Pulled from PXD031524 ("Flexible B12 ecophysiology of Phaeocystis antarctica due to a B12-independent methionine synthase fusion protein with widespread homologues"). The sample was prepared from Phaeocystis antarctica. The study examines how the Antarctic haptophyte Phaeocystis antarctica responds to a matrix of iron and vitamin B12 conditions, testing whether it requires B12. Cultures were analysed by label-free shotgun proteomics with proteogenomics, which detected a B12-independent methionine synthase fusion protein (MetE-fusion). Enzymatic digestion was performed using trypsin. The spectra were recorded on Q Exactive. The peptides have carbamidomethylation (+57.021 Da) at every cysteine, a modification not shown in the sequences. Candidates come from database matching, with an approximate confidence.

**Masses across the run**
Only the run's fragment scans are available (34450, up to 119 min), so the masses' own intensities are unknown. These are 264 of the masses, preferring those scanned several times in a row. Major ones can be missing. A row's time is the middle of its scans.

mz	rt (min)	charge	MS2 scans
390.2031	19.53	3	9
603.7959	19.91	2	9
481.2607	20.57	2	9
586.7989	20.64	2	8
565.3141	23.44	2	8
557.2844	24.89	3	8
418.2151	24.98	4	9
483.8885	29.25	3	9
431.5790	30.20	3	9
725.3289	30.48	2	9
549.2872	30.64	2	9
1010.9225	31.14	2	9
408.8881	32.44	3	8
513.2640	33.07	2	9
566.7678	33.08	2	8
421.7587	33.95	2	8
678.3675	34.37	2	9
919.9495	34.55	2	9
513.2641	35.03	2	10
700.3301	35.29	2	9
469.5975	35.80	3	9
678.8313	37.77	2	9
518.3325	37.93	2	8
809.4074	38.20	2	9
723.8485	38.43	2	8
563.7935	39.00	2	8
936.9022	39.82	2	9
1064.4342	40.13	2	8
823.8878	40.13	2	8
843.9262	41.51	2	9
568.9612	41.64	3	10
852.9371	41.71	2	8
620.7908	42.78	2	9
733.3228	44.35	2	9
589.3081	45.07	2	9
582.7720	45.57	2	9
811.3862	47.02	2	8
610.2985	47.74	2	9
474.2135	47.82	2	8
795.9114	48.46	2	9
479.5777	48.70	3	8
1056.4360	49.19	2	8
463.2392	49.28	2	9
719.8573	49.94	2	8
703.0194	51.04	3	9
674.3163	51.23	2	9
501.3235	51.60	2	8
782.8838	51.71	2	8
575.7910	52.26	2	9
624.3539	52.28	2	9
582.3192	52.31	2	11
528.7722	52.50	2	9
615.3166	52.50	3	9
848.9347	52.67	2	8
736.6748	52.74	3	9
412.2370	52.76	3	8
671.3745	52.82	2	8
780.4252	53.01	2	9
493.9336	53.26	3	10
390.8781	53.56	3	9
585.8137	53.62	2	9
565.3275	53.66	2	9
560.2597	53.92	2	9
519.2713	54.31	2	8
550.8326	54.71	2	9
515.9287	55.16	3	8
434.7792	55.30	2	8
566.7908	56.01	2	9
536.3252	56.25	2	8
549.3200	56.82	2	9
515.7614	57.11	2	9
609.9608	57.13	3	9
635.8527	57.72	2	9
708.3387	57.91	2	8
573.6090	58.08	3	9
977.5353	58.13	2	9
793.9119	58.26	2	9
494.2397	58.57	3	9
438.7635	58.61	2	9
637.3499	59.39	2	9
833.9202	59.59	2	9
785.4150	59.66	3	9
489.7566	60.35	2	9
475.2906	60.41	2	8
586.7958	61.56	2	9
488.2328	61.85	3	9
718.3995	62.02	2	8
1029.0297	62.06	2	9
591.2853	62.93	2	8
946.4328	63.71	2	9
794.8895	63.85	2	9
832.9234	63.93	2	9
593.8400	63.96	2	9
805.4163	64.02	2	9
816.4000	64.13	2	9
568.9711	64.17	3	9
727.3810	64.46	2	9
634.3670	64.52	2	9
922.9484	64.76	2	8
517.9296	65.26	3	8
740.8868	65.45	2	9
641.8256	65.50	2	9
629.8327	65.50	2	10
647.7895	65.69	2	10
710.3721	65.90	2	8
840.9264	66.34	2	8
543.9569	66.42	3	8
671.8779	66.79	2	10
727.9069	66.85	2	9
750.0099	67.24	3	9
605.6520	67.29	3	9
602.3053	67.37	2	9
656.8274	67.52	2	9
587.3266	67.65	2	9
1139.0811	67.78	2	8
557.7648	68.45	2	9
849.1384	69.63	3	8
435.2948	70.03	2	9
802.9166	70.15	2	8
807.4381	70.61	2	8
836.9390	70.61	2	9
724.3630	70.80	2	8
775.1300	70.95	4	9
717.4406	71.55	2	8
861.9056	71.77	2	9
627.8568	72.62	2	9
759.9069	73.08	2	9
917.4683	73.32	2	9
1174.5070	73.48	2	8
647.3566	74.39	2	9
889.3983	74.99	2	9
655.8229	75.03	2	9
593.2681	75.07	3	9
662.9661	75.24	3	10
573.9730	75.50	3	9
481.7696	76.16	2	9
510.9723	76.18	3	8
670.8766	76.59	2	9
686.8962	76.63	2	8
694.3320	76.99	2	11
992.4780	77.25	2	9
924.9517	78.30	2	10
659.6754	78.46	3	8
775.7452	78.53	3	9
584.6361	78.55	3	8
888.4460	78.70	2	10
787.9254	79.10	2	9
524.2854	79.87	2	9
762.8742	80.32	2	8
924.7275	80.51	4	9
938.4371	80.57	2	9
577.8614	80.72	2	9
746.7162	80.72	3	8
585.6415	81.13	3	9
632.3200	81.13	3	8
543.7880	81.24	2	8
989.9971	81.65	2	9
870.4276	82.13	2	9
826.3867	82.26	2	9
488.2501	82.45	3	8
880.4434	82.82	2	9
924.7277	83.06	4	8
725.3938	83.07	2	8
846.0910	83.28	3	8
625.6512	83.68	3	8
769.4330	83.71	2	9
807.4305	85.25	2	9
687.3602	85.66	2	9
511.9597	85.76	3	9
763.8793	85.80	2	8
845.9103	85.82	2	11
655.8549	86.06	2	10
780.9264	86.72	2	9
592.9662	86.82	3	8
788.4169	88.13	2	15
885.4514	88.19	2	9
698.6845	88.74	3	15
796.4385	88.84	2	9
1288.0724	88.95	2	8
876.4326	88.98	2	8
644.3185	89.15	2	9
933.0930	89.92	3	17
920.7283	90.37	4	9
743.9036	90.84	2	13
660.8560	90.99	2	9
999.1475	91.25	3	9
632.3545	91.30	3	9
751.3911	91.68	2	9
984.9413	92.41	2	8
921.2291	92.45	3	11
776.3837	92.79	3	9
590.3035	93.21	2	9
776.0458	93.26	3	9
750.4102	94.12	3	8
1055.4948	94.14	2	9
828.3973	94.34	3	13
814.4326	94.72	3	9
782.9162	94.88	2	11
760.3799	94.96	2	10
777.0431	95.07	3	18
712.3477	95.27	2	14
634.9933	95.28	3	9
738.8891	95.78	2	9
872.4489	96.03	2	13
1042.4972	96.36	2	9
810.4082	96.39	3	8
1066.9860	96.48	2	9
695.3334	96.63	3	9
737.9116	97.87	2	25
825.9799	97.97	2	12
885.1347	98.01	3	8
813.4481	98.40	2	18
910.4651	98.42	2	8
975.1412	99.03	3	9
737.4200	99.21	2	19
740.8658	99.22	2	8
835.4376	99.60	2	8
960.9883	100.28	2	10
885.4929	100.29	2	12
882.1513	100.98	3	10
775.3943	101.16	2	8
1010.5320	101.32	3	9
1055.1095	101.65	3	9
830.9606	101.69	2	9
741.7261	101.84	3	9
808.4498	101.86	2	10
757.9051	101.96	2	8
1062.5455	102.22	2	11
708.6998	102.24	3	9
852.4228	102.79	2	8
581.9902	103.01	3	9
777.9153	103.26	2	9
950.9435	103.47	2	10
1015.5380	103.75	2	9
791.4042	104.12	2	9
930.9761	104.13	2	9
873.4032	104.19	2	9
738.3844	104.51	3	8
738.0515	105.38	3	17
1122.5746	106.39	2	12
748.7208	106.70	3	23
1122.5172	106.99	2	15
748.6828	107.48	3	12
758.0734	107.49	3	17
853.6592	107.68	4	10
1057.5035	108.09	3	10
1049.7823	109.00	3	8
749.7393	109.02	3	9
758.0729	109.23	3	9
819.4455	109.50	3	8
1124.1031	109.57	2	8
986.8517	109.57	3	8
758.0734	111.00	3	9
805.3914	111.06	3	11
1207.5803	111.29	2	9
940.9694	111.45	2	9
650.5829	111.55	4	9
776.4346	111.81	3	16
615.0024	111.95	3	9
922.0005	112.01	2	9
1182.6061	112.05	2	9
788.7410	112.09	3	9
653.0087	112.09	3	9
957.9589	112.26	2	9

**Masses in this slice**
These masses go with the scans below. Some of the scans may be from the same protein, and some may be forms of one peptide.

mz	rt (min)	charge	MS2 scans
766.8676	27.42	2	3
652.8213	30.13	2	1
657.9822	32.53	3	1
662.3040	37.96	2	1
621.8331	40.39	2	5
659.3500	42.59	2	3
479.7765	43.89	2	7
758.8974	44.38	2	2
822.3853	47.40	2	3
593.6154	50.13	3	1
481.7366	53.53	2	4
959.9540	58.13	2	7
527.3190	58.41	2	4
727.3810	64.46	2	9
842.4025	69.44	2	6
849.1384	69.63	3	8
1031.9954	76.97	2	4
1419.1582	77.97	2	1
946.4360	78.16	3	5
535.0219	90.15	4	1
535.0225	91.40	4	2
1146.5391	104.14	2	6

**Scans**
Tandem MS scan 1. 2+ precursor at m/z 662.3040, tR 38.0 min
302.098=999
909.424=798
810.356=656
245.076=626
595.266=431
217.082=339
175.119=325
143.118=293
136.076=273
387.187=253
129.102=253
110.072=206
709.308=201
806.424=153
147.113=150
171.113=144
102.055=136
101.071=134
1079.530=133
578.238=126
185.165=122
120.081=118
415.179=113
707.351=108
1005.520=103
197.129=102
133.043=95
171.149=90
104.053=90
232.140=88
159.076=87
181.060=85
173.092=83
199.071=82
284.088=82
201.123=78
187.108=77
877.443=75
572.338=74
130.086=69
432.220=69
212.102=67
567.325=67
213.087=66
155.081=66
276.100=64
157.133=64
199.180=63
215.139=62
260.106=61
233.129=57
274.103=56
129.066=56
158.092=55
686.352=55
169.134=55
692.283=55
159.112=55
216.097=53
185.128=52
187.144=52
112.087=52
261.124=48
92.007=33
Interpreted peaks: {"102.055": "immonium E", "112.087": "immonium R-NH3", "133.043": "immonium C(cam)", "136.076": "immonium Y", "143.118": "int GI-CO", "158.092": "y1-NH3", "171.113": "int GI", "175.119": "y1", "201.123": "int VT", "212.102": "int NP", "216.097": "int TN", "217.082": "a2", "233.129": "int PY-CO", "245.076": "b2", "261.124": "int PY", "274.103": "a3", "284.088": "b3-H2O", "302.098": "b3", "387.187": "a4", "415.179": "b4", "578.238": "y4-NH3", "595.266": "y4", "692.283": "y5-NH3", "709.308": "y5", "810.356": "y6", "909.424": "y7", "1079.530": "y9"}
Leading candidate: DEGIVTNPYCR
Confidence: almost certain
Source protein: Calmodulin (PANT1444_LOCUS21147, A0A7S0I5E3)

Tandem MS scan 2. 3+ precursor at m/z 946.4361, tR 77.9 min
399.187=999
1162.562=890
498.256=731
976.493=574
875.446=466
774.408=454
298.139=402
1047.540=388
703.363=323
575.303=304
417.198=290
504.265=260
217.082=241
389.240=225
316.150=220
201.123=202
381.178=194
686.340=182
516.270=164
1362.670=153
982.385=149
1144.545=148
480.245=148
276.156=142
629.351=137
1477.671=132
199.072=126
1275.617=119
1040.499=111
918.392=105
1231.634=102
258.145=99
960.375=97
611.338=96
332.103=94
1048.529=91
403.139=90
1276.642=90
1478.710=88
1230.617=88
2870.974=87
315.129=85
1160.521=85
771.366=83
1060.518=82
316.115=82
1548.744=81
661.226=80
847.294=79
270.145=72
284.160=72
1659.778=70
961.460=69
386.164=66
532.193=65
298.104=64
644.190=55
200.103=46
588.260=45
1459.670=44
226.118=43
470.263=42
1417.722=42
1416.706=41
Interpreted peaks: {"199.072": "b2-H2O", "200.103": "int AQ", "201.123": "int TV", "217.082": "b2", "258.145": "y2-H2O", "276.156": "y2", "298.104": "int EAD-H2O", "298.139": "b3-H2O", "315.129": "int QAD", "316.115": "int EAD", "316.150": "b3", "332.103": "int CNG", "389.240": "y3", "399.187": "b4-H2O", "403.139": "int CNGA", "417.198": "b4", "480.245": "y9-NH3 2+", "498.256": "b5-H2O", "504.265": "y4", "516.270": "b5", "575.303": "y5", "611.338": "b6-H2O", "629.351": "b6", "686.340": "y6-NH3", "703.363": "y6", "771.366": "b7-H2O", "774.408": "y7", "875.446": "y8", "976.493": "y9", "1047.540": "y10", "1144.545": "y11-H2O", "1160.521": "b11", "1162.562": "y11", "1362.670": "y13", "1459.670": "y14-H2O", "1548.744": "y15", "1659.778": "y16-H2O"}
Leading candidate: DTVTVLCNGAEEADSIDATTAQADLEK
Confidence: almost certain
Source protein: ATP synthase CF1 epsilon subunit (atpE, G9FI97)

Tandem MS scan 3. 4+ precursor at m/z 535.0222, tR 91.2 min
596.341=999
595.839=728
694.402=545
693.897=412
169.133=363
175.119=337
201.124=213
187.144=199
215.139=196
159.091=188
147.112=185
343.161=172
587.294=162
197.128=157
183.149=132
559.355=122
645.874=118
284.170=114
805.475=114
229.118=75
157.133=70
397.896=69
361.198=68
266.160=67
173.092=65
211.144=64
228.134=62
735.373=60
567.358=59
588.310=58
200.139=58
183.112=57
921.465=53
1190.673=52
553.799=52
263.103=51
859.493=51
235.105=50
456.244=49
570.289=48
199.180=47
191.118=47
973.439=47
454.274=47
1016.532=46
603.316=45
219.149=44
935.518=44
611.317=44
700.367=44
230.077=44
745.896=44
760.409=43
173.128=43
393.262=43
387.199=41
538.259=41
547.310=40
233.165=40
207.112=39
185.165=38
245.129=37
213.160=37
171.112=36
Interpreted peaks: {"147.112": "y1", "201.124": "a2", "229.118": "b2", "266.160": "y2-H2O", "284.170": "y2", "343.161": "b3", "454.274": "y4", "456.244": "b4", "553.799": "y10 2+", "567.358": "y5", "570.289": "b5", "611.317": "y11 2+", "805.475": "y7"}
Leading candidate: LDNLNQAFDTAETHLGIHK
Confidence: almost certain
Source protein: Calmodulin (PANT1444_LOCUS21147, A0A7S0I5E3)

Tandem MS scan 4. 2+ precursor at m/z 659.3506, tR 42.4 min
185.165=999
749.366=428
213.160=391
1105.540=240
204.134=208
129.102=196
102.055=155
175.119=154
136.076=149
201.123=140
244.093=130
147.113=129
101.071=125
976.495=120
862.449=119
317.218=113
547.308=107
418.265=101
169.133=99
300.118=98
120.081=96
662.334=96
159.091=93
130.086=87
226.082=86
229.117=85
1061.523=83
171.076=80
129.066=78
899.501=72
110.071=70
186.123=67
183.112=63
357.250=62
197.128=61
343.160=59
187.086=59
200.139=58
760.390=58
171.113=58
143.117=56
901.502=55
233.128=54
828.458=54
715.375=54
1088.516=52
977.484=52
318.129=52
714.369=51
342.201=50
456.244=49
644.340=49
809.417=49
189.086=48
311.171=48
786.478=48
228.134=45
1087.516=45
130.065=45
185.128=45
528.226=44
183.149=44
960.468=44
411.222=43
Interpreted peaks: {"102.055": "immonium E", "129.102": "y1-H2O", "130.086": "y1-NH3", "143.117": "int LG-CO", "147.113": "y1", "171.113": "int LG", "183.112": "int IS-H2O", "185.165": "a2", "186.123": "y2-H2O", "200.139": "int NI-CO", "201.123": "int IS", "204.134": "y2", "213.160": "b2", "226.082": "int EN-H2O", "228.134": "int NI", "229.117": "int VE", "244.093": "int EN", "317.218": "y3", "342.201": "b3", "343.160": "int VEN", "418.265": "y4", "456.244": "b4", "547.308": "y5", "662.334": "y6", "749.366": "y7", "862.449": "y8", "976.495": "y9", "1087.516": "y10-H2O", "1088.516": "y10-NH3", "1105.540": "y10"}
Leading candidate: LVENISDETLGK
Confidence: almost certain
Source protein: Calmodulin (PANT1444_LOCUS21147, A0A7S0I5E3)

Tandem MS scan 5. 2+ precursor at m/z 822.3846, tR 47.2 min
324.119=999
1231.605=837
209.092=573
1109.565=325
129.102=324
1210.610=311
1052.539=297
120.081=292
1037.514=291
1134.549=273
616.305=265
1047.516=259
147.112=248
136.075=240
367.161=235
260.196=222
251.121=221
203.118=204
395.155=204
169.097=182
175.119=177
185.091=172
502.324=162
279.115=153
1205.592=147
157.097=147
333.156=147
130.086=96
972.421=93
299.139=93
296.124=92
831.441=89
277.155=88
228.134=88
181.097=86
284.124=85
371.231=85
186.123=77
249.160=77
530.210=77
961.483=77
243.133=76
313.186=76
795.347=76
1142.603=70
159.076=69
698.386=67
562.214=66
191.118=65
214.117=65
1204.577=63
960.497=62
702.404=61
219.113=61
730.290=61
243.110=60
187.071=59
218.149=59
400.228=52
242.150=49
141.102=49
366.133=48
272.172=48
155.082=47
Interpreted peaks: {"129.102": "y1-H2O", "130.086": "y1-NH3", "141.102": "int AP-CO", "147.112": "y1", "157.097": "int PS-CO", "159.076": "int DA-CO", "169.097": "int AP", "185.091": "int PS", "187.071": "int DA", "209.092": "b2-H2O", "243.133": "int EL", "260.196": "y2", "284.124": "int PDA", "324.119": "b3-H2O", "371.231": "y3-H2O", "395.155": "b4-H2O", "502.324": "y4", "530.210": "int PSSEE", "616.305": "y11 2+", "702.404": "y6", "831.441": "y7", "960.497": "y8", "1047.516": "y9", "1134.549": "y10", "1231.605": "y11"}
Leading candidate: EPDAPSSEEAELELK
Confidence: almost certain
Source protein: Calmodulin (PANT1444_LOCUS21147, A0A7S0I5E3)

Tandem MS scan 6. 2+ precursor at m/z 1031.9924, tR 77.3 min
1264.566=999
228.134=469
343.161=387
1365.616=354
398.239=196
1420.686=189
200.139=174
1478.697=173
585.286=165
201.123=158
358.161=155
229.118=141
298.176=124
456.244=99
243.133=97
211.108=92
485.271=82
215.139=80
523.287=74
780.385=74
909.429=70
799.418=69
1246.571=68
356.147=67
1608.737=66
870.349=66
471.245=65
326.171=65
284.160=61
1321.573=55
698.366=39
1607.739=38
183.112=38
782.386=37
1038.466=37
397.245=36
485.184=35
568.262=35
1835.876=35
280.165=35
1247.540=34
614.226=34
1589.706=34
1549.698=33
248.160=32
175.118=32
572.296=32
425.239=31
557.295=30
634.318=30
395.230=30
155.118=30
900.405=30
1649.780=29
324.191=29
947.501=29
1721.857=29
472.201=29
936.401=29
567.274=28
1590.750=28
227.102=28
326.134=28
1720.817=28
Interpreted peaks: {"200.139": "a2", "201.123": "int LD-CO", "211.108": "b2-NH3", "215.139": "int LT", "227.102": "int PE", "228.134": "b2", "229.118": "int LD", "243.133": "int LE", "248.160": "y2", "326.134": "b3-NH3", "343.161": "b3", "356.147": "int PEE", "358.161": "int DLE", "395.230": "y3", "456.244": "b4", "471.245": "int LDLE", "485.184": "int PEEE", "523.287": "y4", "557.295": "a5", "567.274": "b5-H2O", "568.262": "b5-NH3", "585.286": "b5", "614.226": "int PEEEE", "634.318": "y5-NH3", "698.366": "b6", "780.385": "y6", "782.386": "b7-NH3", "799.418": "b7", "909.429": "y7", "1038.466": "y8", "1247.540": "y10-NH3", "1264.566": "y10", "1365.616": "y11", "1478.697": "y12", "1607.739": "y13", "1608.737": "y13 M+1", "1720.817": "y14"}
Leading candidate: NLDLELTPEEEEQQFTK
Confidence: almost certain
Source protein: Calmodulin (PANT1444_LOCUS21147, A0A7S0I5E3)

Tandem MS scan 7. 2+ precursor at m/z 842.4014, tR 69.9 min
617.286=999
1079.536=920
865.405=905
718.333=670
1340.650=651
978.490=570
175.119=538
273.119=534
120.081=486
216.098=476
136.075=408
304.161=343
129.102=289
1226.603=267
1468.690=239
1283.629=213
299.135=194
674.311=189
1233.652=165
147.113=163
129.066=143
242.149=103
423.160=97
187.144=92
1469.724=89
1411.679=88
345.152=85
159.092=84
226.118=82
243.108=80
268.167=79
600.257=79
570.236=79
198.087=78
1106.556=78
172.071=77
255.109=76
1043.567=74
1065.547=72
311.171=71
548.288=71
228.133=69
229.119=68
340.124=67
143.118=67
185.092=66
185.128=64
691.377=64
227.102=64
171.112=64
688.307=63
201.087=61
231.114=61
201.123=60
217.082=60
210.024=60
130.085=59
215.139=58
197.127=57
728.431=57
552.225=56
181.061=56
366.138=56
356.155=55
Interpreted peaks: {"120.081": "immonium F", "129.066": "int GA", "172.071": "int NG", "175.119": "y1", "185.092": "int PS", "187.144": "int TL-CO", "197.127": "int TL-H2O", "198.087": "b2-H2O", "215.139": "int TL", "216.098": "b2", "217.082": "int SE", "243.108": "int NGA", "255.109": "b3-H2O", "273.119": "b3", "304.161": "y2", "600.257": "y5-NH3", "617.286": "y5", "688.307": "b8-H2O", "718.333": "y6", "865.405": "y7", "978.490": "y8", "1079.536": "y9", "1226.603": "y10", "1283.629": "y11", "1340.650": "y12", "1411.679": "y13", "1468.690": "y14"}
Leading candidate: TNGAGGFTLFTPSEER
Confidence: almost certain
Source protein: AAA+ ATPase domain-containing protein (PANT1444_LOCUS16440, A0A7S0HTR0)

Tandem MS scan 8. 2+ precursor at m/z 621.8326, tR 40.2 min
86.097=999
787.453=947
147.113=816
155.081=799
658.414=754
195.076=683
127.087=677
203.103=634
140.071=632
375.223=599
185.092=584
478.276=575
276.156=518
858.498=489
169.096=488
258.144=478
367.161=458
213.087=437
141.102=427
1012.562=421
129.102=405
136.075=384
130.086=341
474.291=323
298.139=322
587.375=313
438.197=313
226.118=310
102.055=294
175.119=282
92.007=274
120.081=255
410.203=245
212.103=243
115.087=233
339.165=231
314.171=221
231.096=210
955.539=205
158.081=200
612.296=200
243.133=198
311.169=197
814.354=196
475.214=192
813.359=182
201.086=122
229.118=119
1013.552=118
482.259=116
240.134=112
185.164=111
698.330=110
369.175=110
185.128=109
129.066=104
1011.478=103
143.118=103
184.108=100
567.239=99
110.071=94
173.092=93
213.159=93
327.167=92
Interpreted peaks: {"86.097": "immonium L/I", "102.055": "a1", "127.087": "int GP-CO", "129.102": "y1-H2O", "130.086": "y1-NH3", "141.102": "int PA-CO", "147.113": "y1", "155.081": "int GP", "169.096": "int PA", "173.092": "int AE-CO", "185.128": "int AL", "185.164": "int LV-CO", "201.086": "int AE", "203.103": "a2", "213.087": "b2-H2O", "213.159": "int LV", "226.118": "int GPA", "229.118": "int VE", "231.096": "b2", "258.144": "y2-H2O", "276.156": "y2", "298.139": "int PAE", "314.171": "int EAL", "327.167": "int TGPA", "367.161": "b4-H2O", "369.175": "int PAEA", "375.223": "y3", "438.197": "b5-H2O", "474.291": "y4", "478.276": "y9 2+", "482.259": "int PAEAL", "567.239": "b6-H2O", "587.375": "y5", "658.414": "y6", "787.453": "y7", "858.498": "y8", "955.539": "y9", "1012.562": "y10"}
Leading candidate: ETGPAEALVVEK
Confidence: almost certain
Source protein: 4-hydroxy-4-methyl-2-oxoglutarate aldolase (PANT1444_LOCUS11995, A0A7S0EUQ9)

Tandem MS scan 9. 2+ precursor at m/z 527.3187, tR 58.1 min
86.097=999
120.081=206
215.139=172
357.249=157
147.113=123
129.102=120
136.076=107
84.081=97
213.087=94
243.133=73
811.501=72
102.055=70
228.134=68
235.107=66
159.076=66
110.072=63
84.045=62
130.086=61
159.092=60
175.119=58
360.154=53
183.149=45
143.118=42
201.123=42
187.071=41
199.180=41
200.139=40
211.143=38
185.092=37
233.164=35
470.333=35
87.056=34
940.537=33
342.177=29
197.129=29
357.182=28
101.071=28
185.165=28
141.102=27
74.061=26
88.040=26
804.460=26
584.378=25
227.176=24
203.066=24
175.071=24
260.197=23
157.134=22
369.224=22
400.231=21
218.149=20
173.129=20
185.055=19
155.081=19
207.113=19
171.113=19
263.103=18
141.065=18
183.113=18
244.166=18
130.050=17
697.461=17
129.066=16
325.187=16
Interpreted peaks: {"84.045": "immonium E-H2O", "84.081": "immonium K-NH3", "86.097": "immonium L/I", "87.056": "immonium N", "102.055": "immonium E", "129.102": "y1-H2O", "130.086": "y1-NH3", "147.113": "y1", "183.149": "int LP-CO", "200.139": "int NI-CO", "211.143": "int LP", "215.139": "a2", "228.134": "int NI", "243.133": "b2", "260.197": "y2", "325.187": "int NLP", "342.177": "int NIN", "357.249": "y3", "470.333": "y4", "584.378": "y5", "697.461": "y6", "811.501": "y7", "940.537": "y8"}
Leading candidate: IENINLPIK
Confidence: highly likely
Other contenders: IENLNIPLK - less likely
The I/L forms fit the peaks equally well.
Source protein: Calmodulin (PANT1444_LOCUS21147, A0A7S0I5E3)

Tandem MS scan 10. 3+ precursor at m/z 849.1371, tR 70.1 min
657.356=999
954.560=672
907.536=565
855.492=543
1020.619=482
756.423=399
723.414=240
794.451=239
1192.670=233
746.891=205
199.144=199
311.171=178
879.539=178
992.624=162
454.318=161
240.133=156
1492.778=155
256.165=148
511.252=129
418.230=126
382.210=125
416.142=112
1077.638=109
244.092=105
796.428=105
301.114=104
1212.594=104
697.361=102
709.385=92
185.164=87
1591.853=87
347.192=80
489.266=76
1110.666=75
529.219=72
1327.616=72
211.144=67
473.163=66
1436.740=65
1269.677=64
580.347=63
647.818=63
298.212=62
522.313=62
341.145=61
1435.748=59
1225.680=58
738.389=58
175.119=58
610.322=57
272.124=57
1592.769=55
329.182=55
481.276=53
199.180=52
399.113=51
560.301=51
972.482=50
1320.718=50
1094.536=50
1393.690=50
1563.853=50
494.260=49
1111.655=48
Interpreted peaks: {"199.144": "b2", "240.133": "int PAA", "244.092": "int DQ", "256.165": "int GVV", "272.124": "int DGV", "298.212": "b3", "301.114": "int GDQ", "311.171": "int PAAA", "329.182": "y7 2+", "341.145": "int PGDA", "347.192": "y3", "382.210": "int PAAAA", "416.142": "int GDQD", "418.230": "y4", "454.318": "b4", "489.266": "y5", "511.252": "int PAAAAE", "560.301": "y6", "657.356": "y7", "723.414": "b7", "746.891": "b15 2+", "756.423": "y8", "794.451": "b8", "796.428": "b16 2+", "855.492": "y9", "879.539": "a9", "907.536": "b9", "954.560": "y10", "992.624": "a10", "1020.619": "b10", "1077.638": "b11", "1192.670": "b12", "1225.680": "y13", "1320.718": "b13", "1435.748": "b14", "1436.740": "b14 M+1", "1492.778": "b15", "1563.853": "a16", "1591.853": "b16"}
Leading candidate: VVVRPGDAIIGDQDGVVVVPAAAAEK
Confidence: almost certain
Source protein: 4-hydroxy-4-methyl-2-oxoglutarate aldolase (PANT1444_LOCUS11995, A0A7S0EUQ9)

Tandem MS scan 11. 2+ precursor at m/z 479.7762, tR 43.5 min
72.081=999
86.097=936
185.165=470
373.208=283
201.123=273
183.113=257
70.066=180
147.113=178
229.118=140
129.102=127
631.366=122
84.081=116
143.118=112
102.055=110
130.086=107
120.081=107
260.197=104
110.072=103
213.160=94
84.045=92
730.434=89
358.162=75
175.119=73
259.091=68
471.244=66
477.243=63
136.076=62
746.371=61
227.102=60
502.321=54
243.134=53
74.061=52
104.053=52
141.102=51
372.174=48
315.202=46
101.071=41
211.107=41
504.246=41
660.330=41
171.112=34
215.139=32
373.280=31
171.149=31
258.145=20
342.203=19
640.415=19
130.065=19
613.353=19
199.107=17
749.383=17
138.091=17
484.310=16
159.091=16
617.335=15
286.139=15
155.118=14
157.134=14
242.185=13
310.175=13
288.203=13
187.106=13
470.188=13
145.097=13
Interpreted peaks: {"72.081": "immonium V", "84.045": "immonium E-H2O", "84.081": "immonium K-NH3", "86.097": "immonium L/I", "102.055": "a1", "129.102": "y1-H2O", "130.086": "y1-NH3", "147.113": "y1", "201.123": "a2", "211.107": "b2-H2O", "215.139": "int EI-CO", "229.118": "b2", "242.185": "y2-H2O", "243.134": "int EI", "259.091": "int EE", "260.197": "y2", "310.175": "b3-H2O", "358.162": "int VEE", "372.174": "int EEI", "373.280": "y3", "471.244": "int VEEI", "484.310": "y4-H2O", "502.321": "y4", "613.353": "y5-H2O", "631.366": "y5", "730.434": "y6"}
Leading candidate: EVVEEIIK
Confidence: almost certain
Source protein: 4-hydroxy-4-methyl-2-oxoglutarate aldolase (PANT1444_LOCUS11995, A0A7S0EUQ9)

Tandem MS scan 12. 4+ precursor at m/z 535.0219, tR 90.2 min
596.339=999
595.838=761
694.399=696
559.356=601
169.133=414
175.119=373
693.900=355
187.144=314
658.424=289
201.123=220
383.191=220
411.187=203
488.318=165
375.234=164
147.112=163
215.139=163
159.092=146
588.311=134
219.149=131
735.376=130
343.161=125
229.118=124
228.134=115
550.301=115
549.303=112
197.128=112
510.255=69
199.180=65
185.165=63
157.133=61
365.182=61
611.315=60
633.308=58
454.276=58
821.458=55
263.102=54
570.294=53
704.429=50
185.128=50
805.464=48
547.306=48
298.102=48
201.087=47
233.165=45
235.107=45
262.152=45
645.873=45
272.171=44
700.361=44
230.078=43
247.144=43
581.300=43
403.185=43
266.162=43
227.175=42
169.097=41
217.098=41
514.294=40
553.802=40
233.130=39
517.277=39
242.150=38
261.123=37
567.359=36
The same precursor as scan 3. Recurring here: scan 3's b3, b5, y1, y4, y5, y7, y10 2+ and y11 2+.
Interpreted peaks: {"147.112": "y1", "201.123": "a2", "229.118": "b2", "266.162": "y2-H2O", "343.161": "b3", "454.276": "y4", "553.802": "y10 2+", "567.359": "y5", "570.294": "b5", "611.315": "y11 2+", "704.429": "y6", "805.464": "y7"}
Leading candidate: LDNLNQAFDTAETHLGIHK
Confidence: highly likely
Source protein: Calmodulin (PANT1444_LOCUS21147, A0A7S0I5E3)

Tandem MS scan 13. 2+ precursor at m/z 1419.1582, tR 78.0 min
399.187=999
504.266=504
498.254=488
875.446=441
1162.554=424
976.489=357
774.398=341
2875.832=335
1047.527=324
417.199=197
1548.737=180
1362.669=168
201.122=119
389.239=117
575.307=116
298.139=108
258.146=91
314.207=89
Same neutral mass as scan 2, in a different charge state and at about the same time. Shared peaks include scan 2's y5, y7, y8, y9, y10, y11, y13 and y15.
Interpreted peaks: {"201.122": "int TV", "258.146": "y2-H2O", "298.139": "b3-H2O", "314.207": "int TVL", "389.239": "y3", "399.187": "b4-H2O", "417.199": "b4", "498.254": "b5-H2O", "504.266": "y4", "575.307": "y5", "774.398": "y7", "875.446": "y8", "976.489": "y9", "1047.527": "y10", "1162.554": "y11", "1362.669": "y13", "1548.737": "y15"}
Leading candidate: DTVTVLCNGAEEADSIDATTAQADLEK
Confidence: highly likely
Source protein: ATP synthase CF1 epsilon subunit (atpE, G9FI97)

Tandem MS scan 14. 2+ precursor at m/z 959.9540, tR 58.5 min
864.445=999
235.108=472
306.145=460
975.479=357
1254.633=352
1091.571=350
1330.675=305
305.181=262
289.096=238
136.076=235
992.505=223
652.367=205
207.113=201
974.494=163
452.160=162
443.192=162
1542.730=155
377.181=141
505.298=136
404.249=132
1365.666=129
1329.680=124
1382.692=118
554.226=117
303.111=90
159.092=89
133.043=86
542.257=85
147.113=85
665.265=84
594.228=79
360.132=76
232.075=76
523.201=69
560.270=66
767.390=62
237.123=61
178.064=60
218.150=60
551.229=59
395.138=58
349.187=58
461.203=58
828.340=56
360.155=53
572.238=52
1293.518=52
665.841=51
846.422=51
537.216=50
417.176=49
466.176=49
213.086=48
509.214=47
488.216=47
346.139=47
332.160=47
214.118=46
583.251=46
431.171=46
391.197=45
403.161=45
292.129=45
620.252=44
Interpreted peaks: {"133.043": "immonium C(cam)", "136.076": "immonium Y", "147.113": "y1", "207.113": "a2", "213.086": "int PD", "214.118": "int AAA", "218.150": "y2", "232.075": "int AC", "235.108": "b2", "289.096": "int CQ", "292.129": "int QY", "303.111": "int AAC", "305.181": "y3", "306.145": "b3", "349.187": "a4", "360.132": "int ACQ", "360.155": "int PDF", "377.181": "b4", "391.197": "int QYV", "404.249": "y4", "431.171": "int AACQ", "452.160": "int CQY", "461.203": "int PDFT", "488.216": "int QPDF", "505.298": "y5", "509.214": "a5", "537.216": "b5", "551.229": "int CQYV", "560.270": "int PDFTV", "652.367": "y6", "665.265": "b6", "767.390": "y7", "828.340": "b7", "864.445": "y8", "974.494": "y9-H2O", "975.479": "y9-NH3", "992.505": "y9", "1091.571": "y10", "1254.633": "y11", "1365.666": "y12-NH3", "1382.692": "y12", "1542.730": "y13"}
Leading candidate: YAAACQYVQPDFTVSAK
Confidence: almost certain
Source protein: Mitochondrial outer membrane protein porin (PANT1444_LOCUS14266, A0A7S0HNL0)

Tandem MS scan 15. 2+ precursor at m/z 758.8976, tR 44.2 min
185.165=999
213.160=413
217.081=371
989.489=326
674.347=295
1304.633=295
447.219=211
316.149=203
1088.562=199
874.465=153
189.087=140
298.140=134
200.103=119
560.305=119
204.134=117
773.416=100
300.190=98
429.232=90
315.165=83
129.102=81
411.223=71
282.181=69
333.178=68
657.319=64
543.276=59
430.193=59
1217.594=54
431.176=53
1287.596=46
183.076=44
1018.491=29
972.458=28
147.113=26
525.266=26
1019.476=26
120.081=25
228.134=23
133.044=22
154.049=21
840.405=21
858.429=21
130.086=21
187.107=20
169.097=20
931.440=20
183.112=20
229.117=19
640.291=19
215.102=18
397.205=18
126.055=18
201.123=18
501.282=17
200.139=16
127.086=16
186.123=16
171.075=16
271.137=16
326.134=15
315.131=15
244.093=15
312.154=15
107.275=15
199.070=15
Interpreted peaks: {"129.102": "y1-H2O", "130.086": "y1-NH3", "147.113": "y1", "183.112": "int TV-H2O", "185.165": "a2", "186.123": "y2-H2O", "187.107": "y2-NH3", "189.087": "int SE-CO", "199.070": "int SE-H2O", "200.139": "int NL-CO", "201.123": "int TV", "204.134": "y2", "213.160": "b2", "215.102": "int VD", "217.081": "int SE", "228.134": "int NL", "229.117": "int EV", "244.093": "int NE", "282.181": "b3-H2O", "300.190": "b3", "315.165": "y3-H2O", "316.149": "y3-NH3", "333.178": "y3", "411.223": "b4-H2O", "429.232": "b4", "430.193": "y4-NH3", "431.176": "int SEVD", "447.219": "y4", "543.276": "y5-NH3", "560.305": "y5", "657.319": "y6-NH3", "674.347": "y6", "773.416": "y7", "874.465": "y8", "972.458": "y9-NH3", "989.489": "y9", "1088.562": "y10", "1217.594": "y11", "1287.596": "y12-NH3", "1304.633": "y12"}
Leading candidate: LVSEVDTVNLNEGK
Confidence: almost certain
Source protein: Mitochondrial outer membrane protein porin (PANT1444_LOCUS14266, A0A7S0HNL0)

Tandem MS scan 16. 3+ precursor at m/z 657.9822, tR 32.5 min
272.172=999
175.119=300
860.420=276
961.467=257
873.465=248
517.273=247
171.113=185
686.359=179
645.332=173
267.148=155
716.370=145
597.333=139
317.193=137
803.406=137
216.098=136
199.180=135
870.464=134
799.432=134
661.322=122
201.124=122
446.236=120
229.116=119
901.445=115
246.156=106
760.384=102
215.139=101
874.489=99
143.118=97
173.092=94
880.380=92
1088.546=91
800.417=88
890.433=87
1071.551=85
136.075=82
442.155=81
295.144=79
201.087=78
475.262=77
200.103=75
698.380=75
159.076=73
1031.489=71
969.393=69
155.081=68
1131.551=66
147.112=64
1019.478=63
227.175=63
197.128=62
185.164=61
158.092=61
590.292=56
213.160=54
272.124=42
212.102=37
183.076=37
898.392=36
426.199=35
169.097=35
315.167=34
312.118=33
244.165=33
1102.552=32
Interpreted peaks: {"143.118": "a2", "158.092": "y1-NH3", "171.113": "b2", "175.119": "y1", "216.098": "int GSA", "244.165": "a3", "246.156": "y2", "272.124": "int AEA", "317.193": "y3", "442.155": "int PDGGD", "446.236": "y4", "517.273": "y5", "645.332": "y6", "716.370": "y7", "803.406": "y8", "860.420": "y9", "880.380": "b10-H2O", "898.392": "b10", "961.467": "y10"}
Leading candidate: VATPDGGDQGLTGSAQAEAAR
Confidence: almost certain
Source protein: Calmodulin (PANT1444_LOCUS21147, A0A7S0I5E3)

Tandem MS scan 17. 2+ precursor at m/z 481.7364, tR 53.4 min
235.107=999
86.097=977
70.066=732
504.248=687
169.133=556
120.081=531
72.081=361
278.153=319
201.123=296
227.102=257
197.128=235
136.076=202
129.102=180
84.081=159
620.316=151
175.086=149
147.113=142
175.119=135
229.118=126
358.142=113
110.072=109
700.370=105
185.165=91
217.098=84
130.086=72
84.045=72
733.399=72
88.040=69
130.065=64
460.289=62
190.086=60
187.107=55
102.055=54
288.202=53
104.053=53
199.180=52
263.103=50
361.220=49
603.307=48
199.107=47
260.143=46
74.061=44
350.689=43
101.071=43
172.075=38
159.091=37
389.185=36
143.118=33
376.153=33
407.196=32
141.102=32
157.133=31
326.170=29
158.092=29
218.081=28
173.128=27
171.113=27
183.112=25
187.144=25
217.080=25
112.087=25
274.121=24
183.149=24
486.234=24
Interpreted peaks: {"70.066": "immonium P", "72.081": "immonium V", "84.045": "immonium E-H2O", "84.081": "immonium K-NH3", "88.040": "a1", "102.055": "immonium E", "104.053": "immonium M", "120.081": "immonium F", "129.102": "y1-H2O", "130.086": "y1-NH3", "147.113": "y1", "169.133": "int PV-CO", "197.128": "int PV", "199.107": "int PE-CO", "227.102": "int PE", "235.107": "a2", "260.143": "y2-H2O", "263.103": "b2", "278.153": "y2", "326.170": "int VPE", "350.689": "y6 2+", "358.142": "int PEM", "389.185": "y3-H2O", "407.196": "y3", "486.234": "y4-H2O", "504.248": "y4", "700.370": "y6"}
Leading candidate: DFPVPEMK
Confidence: almost certain
Source protein: 4-hydroxy-4-methyl-2-oxoglutarate aldolase (PANT1444_LOCUS11995, A0A7S0EUQ9)
Probably co-isolated: DLLCVVSR (2+, m/z 481.26): y1 175.119, b2 229.118, y3 361.220, y4 460.289, y5 620.316, y6 733.399

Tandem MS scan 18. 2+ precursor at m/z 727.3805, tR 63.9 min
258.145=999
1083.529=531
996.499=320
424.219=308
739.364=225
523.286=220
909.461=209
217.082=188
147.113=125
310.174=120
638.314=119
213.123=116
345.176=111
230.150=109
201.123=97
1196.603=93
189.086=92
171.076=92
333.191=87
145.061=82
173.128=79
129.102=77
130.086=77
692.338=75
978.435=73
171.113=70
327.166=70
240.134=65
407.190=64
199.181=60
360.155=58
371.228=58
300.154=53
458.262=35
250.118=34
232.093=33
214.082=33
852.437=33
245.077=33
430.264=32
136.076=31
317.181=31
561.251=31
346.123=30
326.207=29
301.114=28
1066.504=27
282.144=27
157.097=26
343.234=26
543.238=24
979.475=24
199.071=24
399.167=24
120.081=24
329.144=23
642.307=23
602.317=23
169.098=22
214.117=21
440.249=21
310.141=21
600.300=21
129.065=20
Interpreted peaks: {"129.102": "y1-H2O", "130.086": "y1-NH3", "136.076": "immonium Y", "145.061": "b2", "147.113": "y1", "171.113": "int GL", "173.128": "int LS-CO", "189.086": "int TD-CO", "199.071": "int TD-H2O", "201.123": "int LS", "214.082": "int SSG-H2O", "214.117": "int VN", "217.082": "int TD", "230.150": "a3", "232.093": "int SSG", "240.134": "b3-H2O", "258.145": "b3", "310.174": "y2", "329.144": "int DVN", "343.234": "a4", "345.176": "int LSSG", "371.228": "b4", "407.190": "y3-NH3", "424.219": "y3", "430.264": "a5", "440.249": "b5-H2O", "458.262": "b5", "523.286": "y4", "602.317": "b7", "638.314": "y5", "739.364": "y6", "852.437": "y7", "909.461": "y8", "979.475": "y9-NH3", "996.499": "y9", "1066.504": "y10-NH3", "1083.529": "y10", "1196.603": "y11"}
Leading candidate: SGLLSSGLTDVNYK
Confidence: almost certain
Source protein: Mitochondrial outer membrane protein porin (PANT1444_LOCUS14266, A0A7S0HNL0)

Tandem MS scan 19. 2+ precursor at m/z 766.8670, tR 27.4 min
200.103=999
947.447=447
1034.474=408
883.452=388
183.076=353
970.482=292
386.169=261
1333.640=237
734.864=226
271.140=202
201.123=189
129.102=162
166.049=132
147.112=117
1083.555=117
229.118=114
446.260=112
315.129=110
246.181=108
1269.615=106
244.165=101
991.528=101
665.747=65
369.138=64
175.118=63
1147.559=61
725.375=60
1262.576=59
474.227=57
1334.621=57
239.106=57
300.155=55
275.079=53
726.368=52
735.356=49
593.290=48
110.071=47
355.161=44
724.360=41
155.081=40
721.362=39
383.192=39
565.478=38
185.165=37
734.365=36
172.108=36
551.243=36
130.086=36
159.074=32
Interpreted peaks: {"129.102": "y1-H2O", "130.086": "y1-NH3", "147.112": "y1", "172.108": "a2", "183.076": "b2-NH3", "200.103": "b2", "201.123": "int IS", "229.118": "int DI", "246.181": "y2", "271.140": "b3", "300.155": "int ADI", "315.129": "int QAD", "355.161": "int PEQ", "369.138": "b4-NH3", "386.169": "b4", "446.260": "y4", "474.227": "y8 2+", "593.290": "y5", "721.362": "y6", "734.864": "prec-CH4SO 2+", "883.452": "y8-CH4SO", "947.447": "y8", "970.482": "y9-CH4SO", "1034.474": "y9", "1147.559": "y10", "1262.576": "y11", "1333.640": "y12"}
Leading candidate: AQADISPEQM(+15.99)AEVK
Confidence: almost certain
Source protein: Calmodulin (PANT1444_LOCUS21147, A0A7S0I5E3)

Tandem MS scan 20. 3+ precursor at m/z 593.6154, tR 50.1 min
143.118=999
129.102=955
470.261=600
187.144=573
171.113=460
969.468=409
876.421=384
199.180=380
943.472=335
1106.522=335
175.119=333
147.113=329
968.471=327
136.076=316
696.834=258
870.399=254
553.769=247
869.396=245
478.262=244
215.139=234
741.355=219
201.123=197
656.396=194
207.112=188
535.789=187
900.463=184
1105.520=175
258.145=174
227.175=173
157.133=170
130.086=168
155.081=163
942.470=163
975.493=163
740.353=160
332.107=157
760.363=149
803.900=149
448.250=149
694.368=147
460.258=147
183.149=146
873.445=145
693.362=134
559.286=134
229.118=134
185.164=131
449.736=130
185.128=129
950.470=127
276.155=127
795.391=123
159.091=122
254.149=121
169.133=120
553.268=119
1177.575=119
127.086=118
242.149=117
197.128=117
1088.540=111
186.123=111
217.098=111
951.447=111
Interpreted peaks: {"129.102": "y1-H2O", "130.086": "y1-NH3", "147.113": "y1", "199.180": "a2", "227.175": "b2", "258.145": "y2-H2O", "276.155": "y2", "553.769": "y9 2+", "876.421": "y7", "975.493": "y8", "1106.522": "y9"}
Leading candidate: ILDSEDMVTMRPDEK
Confidence: highly likely
Source protein: Calmodulin (PANT1444_LOCUS21147, A0A7S0I5E3)
Probably co-isolated: GITINTAHVEYETATR (3+, m/z 592.64): b2 171.113, y1 175.119, y4 448.250, y6 740.353, y7 869.396, y8 968.471, y9 1105.520

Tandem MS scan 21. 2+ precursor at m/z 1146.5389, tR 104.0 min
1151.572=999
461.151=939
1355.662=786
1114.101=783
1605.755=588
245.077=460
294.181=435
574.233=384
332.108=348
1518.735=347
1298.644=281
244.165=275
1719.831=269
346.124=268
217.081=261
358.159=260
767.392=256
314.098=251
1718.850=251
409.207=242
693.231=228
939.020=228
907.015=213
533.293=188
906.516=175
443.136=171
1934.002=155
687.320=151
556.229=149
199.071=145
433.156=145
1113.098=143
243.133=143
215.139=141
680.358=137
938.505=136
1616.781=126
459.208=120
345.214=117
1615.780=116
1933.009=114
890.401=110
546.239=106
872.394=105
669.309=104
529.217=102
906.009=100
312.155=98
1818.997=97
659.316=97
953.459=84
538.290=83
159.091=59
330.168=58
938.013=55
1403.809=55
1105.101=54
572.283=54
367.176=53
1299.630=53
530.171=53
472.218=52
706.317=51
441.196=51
Interpreted peaks: {"159.091": "immonium W", "199.071": "b2-H2O", "215.139": "int EI-CO", "217.081": "b2", "243.133": "int EI", "244.165": "y2", "245.077": "int DE", "314.098": "b3-H2O", "332.108": "b3", "345.214": "y3", "346.124": "int TDE", "358.159": "int DEI", "433.156": "a4", "443.136": "b4-H2O", "459.208": "int TDEI", "461.151": "b4", "472.218": "int PTWS", "533.293": "y5", "546.239": "a5", "556.229": "b5-H2O", "574.233": "b5", "669.309": "b6-H2O", "680.358": "y6", "687.320": "b6", "706.317": "int PTWSFS", "767.392": "y7", "1151.572": "y10", "1298.644": "y11", "1355.662": "y12", "1518.735": "y13", "1605.755": "y14", "1718.850": "y15"}
Leading candidate: DTDEILSYGFPTWSFSTTPK
Confidence: almost certain
Source protein: 4-hydroxy-4-methyl-2-oxoglutarate aldolase (PANT1444_LOCUS11995, A0A7S0EUQ9)

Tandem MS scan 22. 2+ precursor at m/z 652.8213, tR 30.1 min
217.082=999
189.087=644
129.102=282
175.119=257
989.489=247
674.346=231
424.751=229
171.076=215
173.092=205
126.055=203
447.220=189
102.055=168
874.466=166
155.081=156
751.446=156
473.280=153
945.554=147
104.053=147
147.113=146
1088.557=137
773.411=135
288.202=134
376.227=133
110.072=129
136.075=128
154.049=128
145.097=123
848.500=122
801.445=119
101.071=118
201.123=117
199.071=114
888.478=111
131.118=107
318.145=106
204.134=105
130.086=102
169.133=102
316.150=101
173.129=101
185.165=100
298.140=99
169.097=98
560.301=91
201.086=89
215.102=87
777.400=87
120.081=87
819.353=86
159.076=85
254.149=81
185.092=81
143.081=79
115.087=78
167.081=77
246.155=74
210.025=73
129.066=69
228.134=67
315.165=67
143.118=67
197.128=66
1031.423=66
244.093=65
Compared with scan 15, this peptide measures about 212.15 Da lighter. Shared peaks include that scan's y2, y4, y5, y6, y7, y8, y9 and y10. Shifted by that mass: that scan's b4 to 217.082 (b2 here).
Interpreted peaks: {"102.055": "immonium E", "129.102": "y1-H2O", "130.086": "y1-NH3", "147.113": "y1", "189.087": "a2", "199.071": "b2-H2O", "204.134": "y2", "217.082": "b2", "298.140": "b3-H2O", "315.165": "y3-H2O", "316.150": "b3", "447.220": "y4", "560.301": "y5", "674.346": "y6", "773.411": "y7", "874.466": "y8", "989.489": "y9", "1088.557": "y10"}
Leading candidate: SEVDTVNLNEGK
Confidence: almost certain
Source protein: Mitochondrial outer membrane protein porin (PANT1444_LOCUS14266, A0A7S0HNL0)

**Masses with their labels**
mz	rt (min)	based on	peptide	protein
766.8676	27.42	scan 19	AQADISPEQM(+15.99)AEVK	Calmodulin (A0A7S0I5E3)
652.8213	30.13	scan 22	SEVDTVNLNEGK	Mitochondrial outer membrane protein porin (A0A7S0HNL0)
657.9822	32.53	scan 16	VATPDGGDQGLTGSAQAEAAR	Calmodulin (A0A7S0I5E3)
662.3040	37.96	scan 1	DEGIVTNPYCR	Calmodulin (A0A7S0I5E3)
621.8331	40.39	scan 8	ETGPAEALVVEK	4-hydroxy-4-methyl-2-oxoglutarate aldolase (A0A7S0EUQ9)
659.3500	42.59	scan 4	LVENISDETLGK	Calmodulin (A0A7S0I5E3)
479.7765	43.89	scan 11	EVVEEIIK	4-hydroxy-4-methyl-2-oxoglutarate aldolase (A0A7S0EUQ9)
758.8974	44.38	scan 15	LVSEVDTVNLNEGK	Mitochondrial outer membrane protein porin (A0A7S0HNL0)
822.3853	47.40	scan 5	EPDAPSSEEAELELK	Calmodulin (A0A7S0I5E3)
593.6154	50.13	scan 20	ILDSEDMVTMRPDEK	Calmodulin (A0A7S0I5E3)
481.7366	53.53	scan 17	DFPVPEMK	4-hydroxy-4-methyl-2-oxoglutarate aldolase (A0A7S0EUQ9)
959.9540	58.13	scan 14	YAAACQYVQPDFTVSAK	Mitochondrial outer membrane protein porin (A0A7S0HNL0)
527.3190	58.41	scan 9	IENINLPIK	Calmodulin (A0A7S0I5E3)
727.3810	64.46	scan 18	SGLLSSGLTDVNYK	Mitochondrial outer membrane protein porin (A0A7S0HNL0)
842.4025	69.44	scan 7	TNGAGGFTLFTPSEER	AAA+ ATPase domain-containing protein (A0A7S0HTR0)
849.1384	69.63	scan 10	VVVRPGDAIIGDQDGVVVVPAAAAEK	4-hydroxy-4-methyl-2-oxoglutarate aldolase (A0A7S0EUQ9)
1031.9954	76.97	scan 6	NLDLELTPEEEEQQFTK	Calmodulin (A0A7S0I5E3)
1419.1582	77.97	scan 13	DTVTVLCNGAEEADSIDATTAQADLEK	atpE
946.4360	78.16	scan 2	DTVTVLCNGAEEADSIDATTAQADLEK	atpE
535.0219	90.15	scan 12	LDNLNQAFDTAETHLGIHK	Calmodulin (A0A7S0I5E3)
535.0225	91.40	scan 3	LDNLNQAFDTAETHLGIHK	Calmodulin (A0A7S0I5E3)
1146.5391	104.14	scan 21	DTDEILSYGFPTWSFSTTPK	4-hydroxy-4-methyl-2-oxoglutarate aldolase (A0A7S0EUQ9)

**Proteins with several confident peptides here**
- Scans 1, 3, 4, 5, 6, 9, 12, 16, 19 and 20: 9 peptides of Calmodulin (PANT1444_LOCUS21147, A0A7S0I5E3). These scans cover residues 2-22, 61-72, 84-92, 201-234, 298-312, 745-755, 911-924 and 949-965 of its 1058 residues.
- Scans 8, 10, 11, 17 and 21: 5 peptides of 4-hydroxy-4-methyl-2-oxoglutarate aldolase (PANT1444_LOCUS11995, A0A7S0EUQ9). These scans cover residues 156-175, 195-220, 229-236 and 302-321 of its 341 residues.
- Scans 14, 15, 18 and 22: 4 peptides of Mitochondrial outer membrane protein porin (PANT1444_LOCUS14266, A0A7S0HNL0). These scans cover residues 126-139, 185-201 and 282-295 of its 306 residues.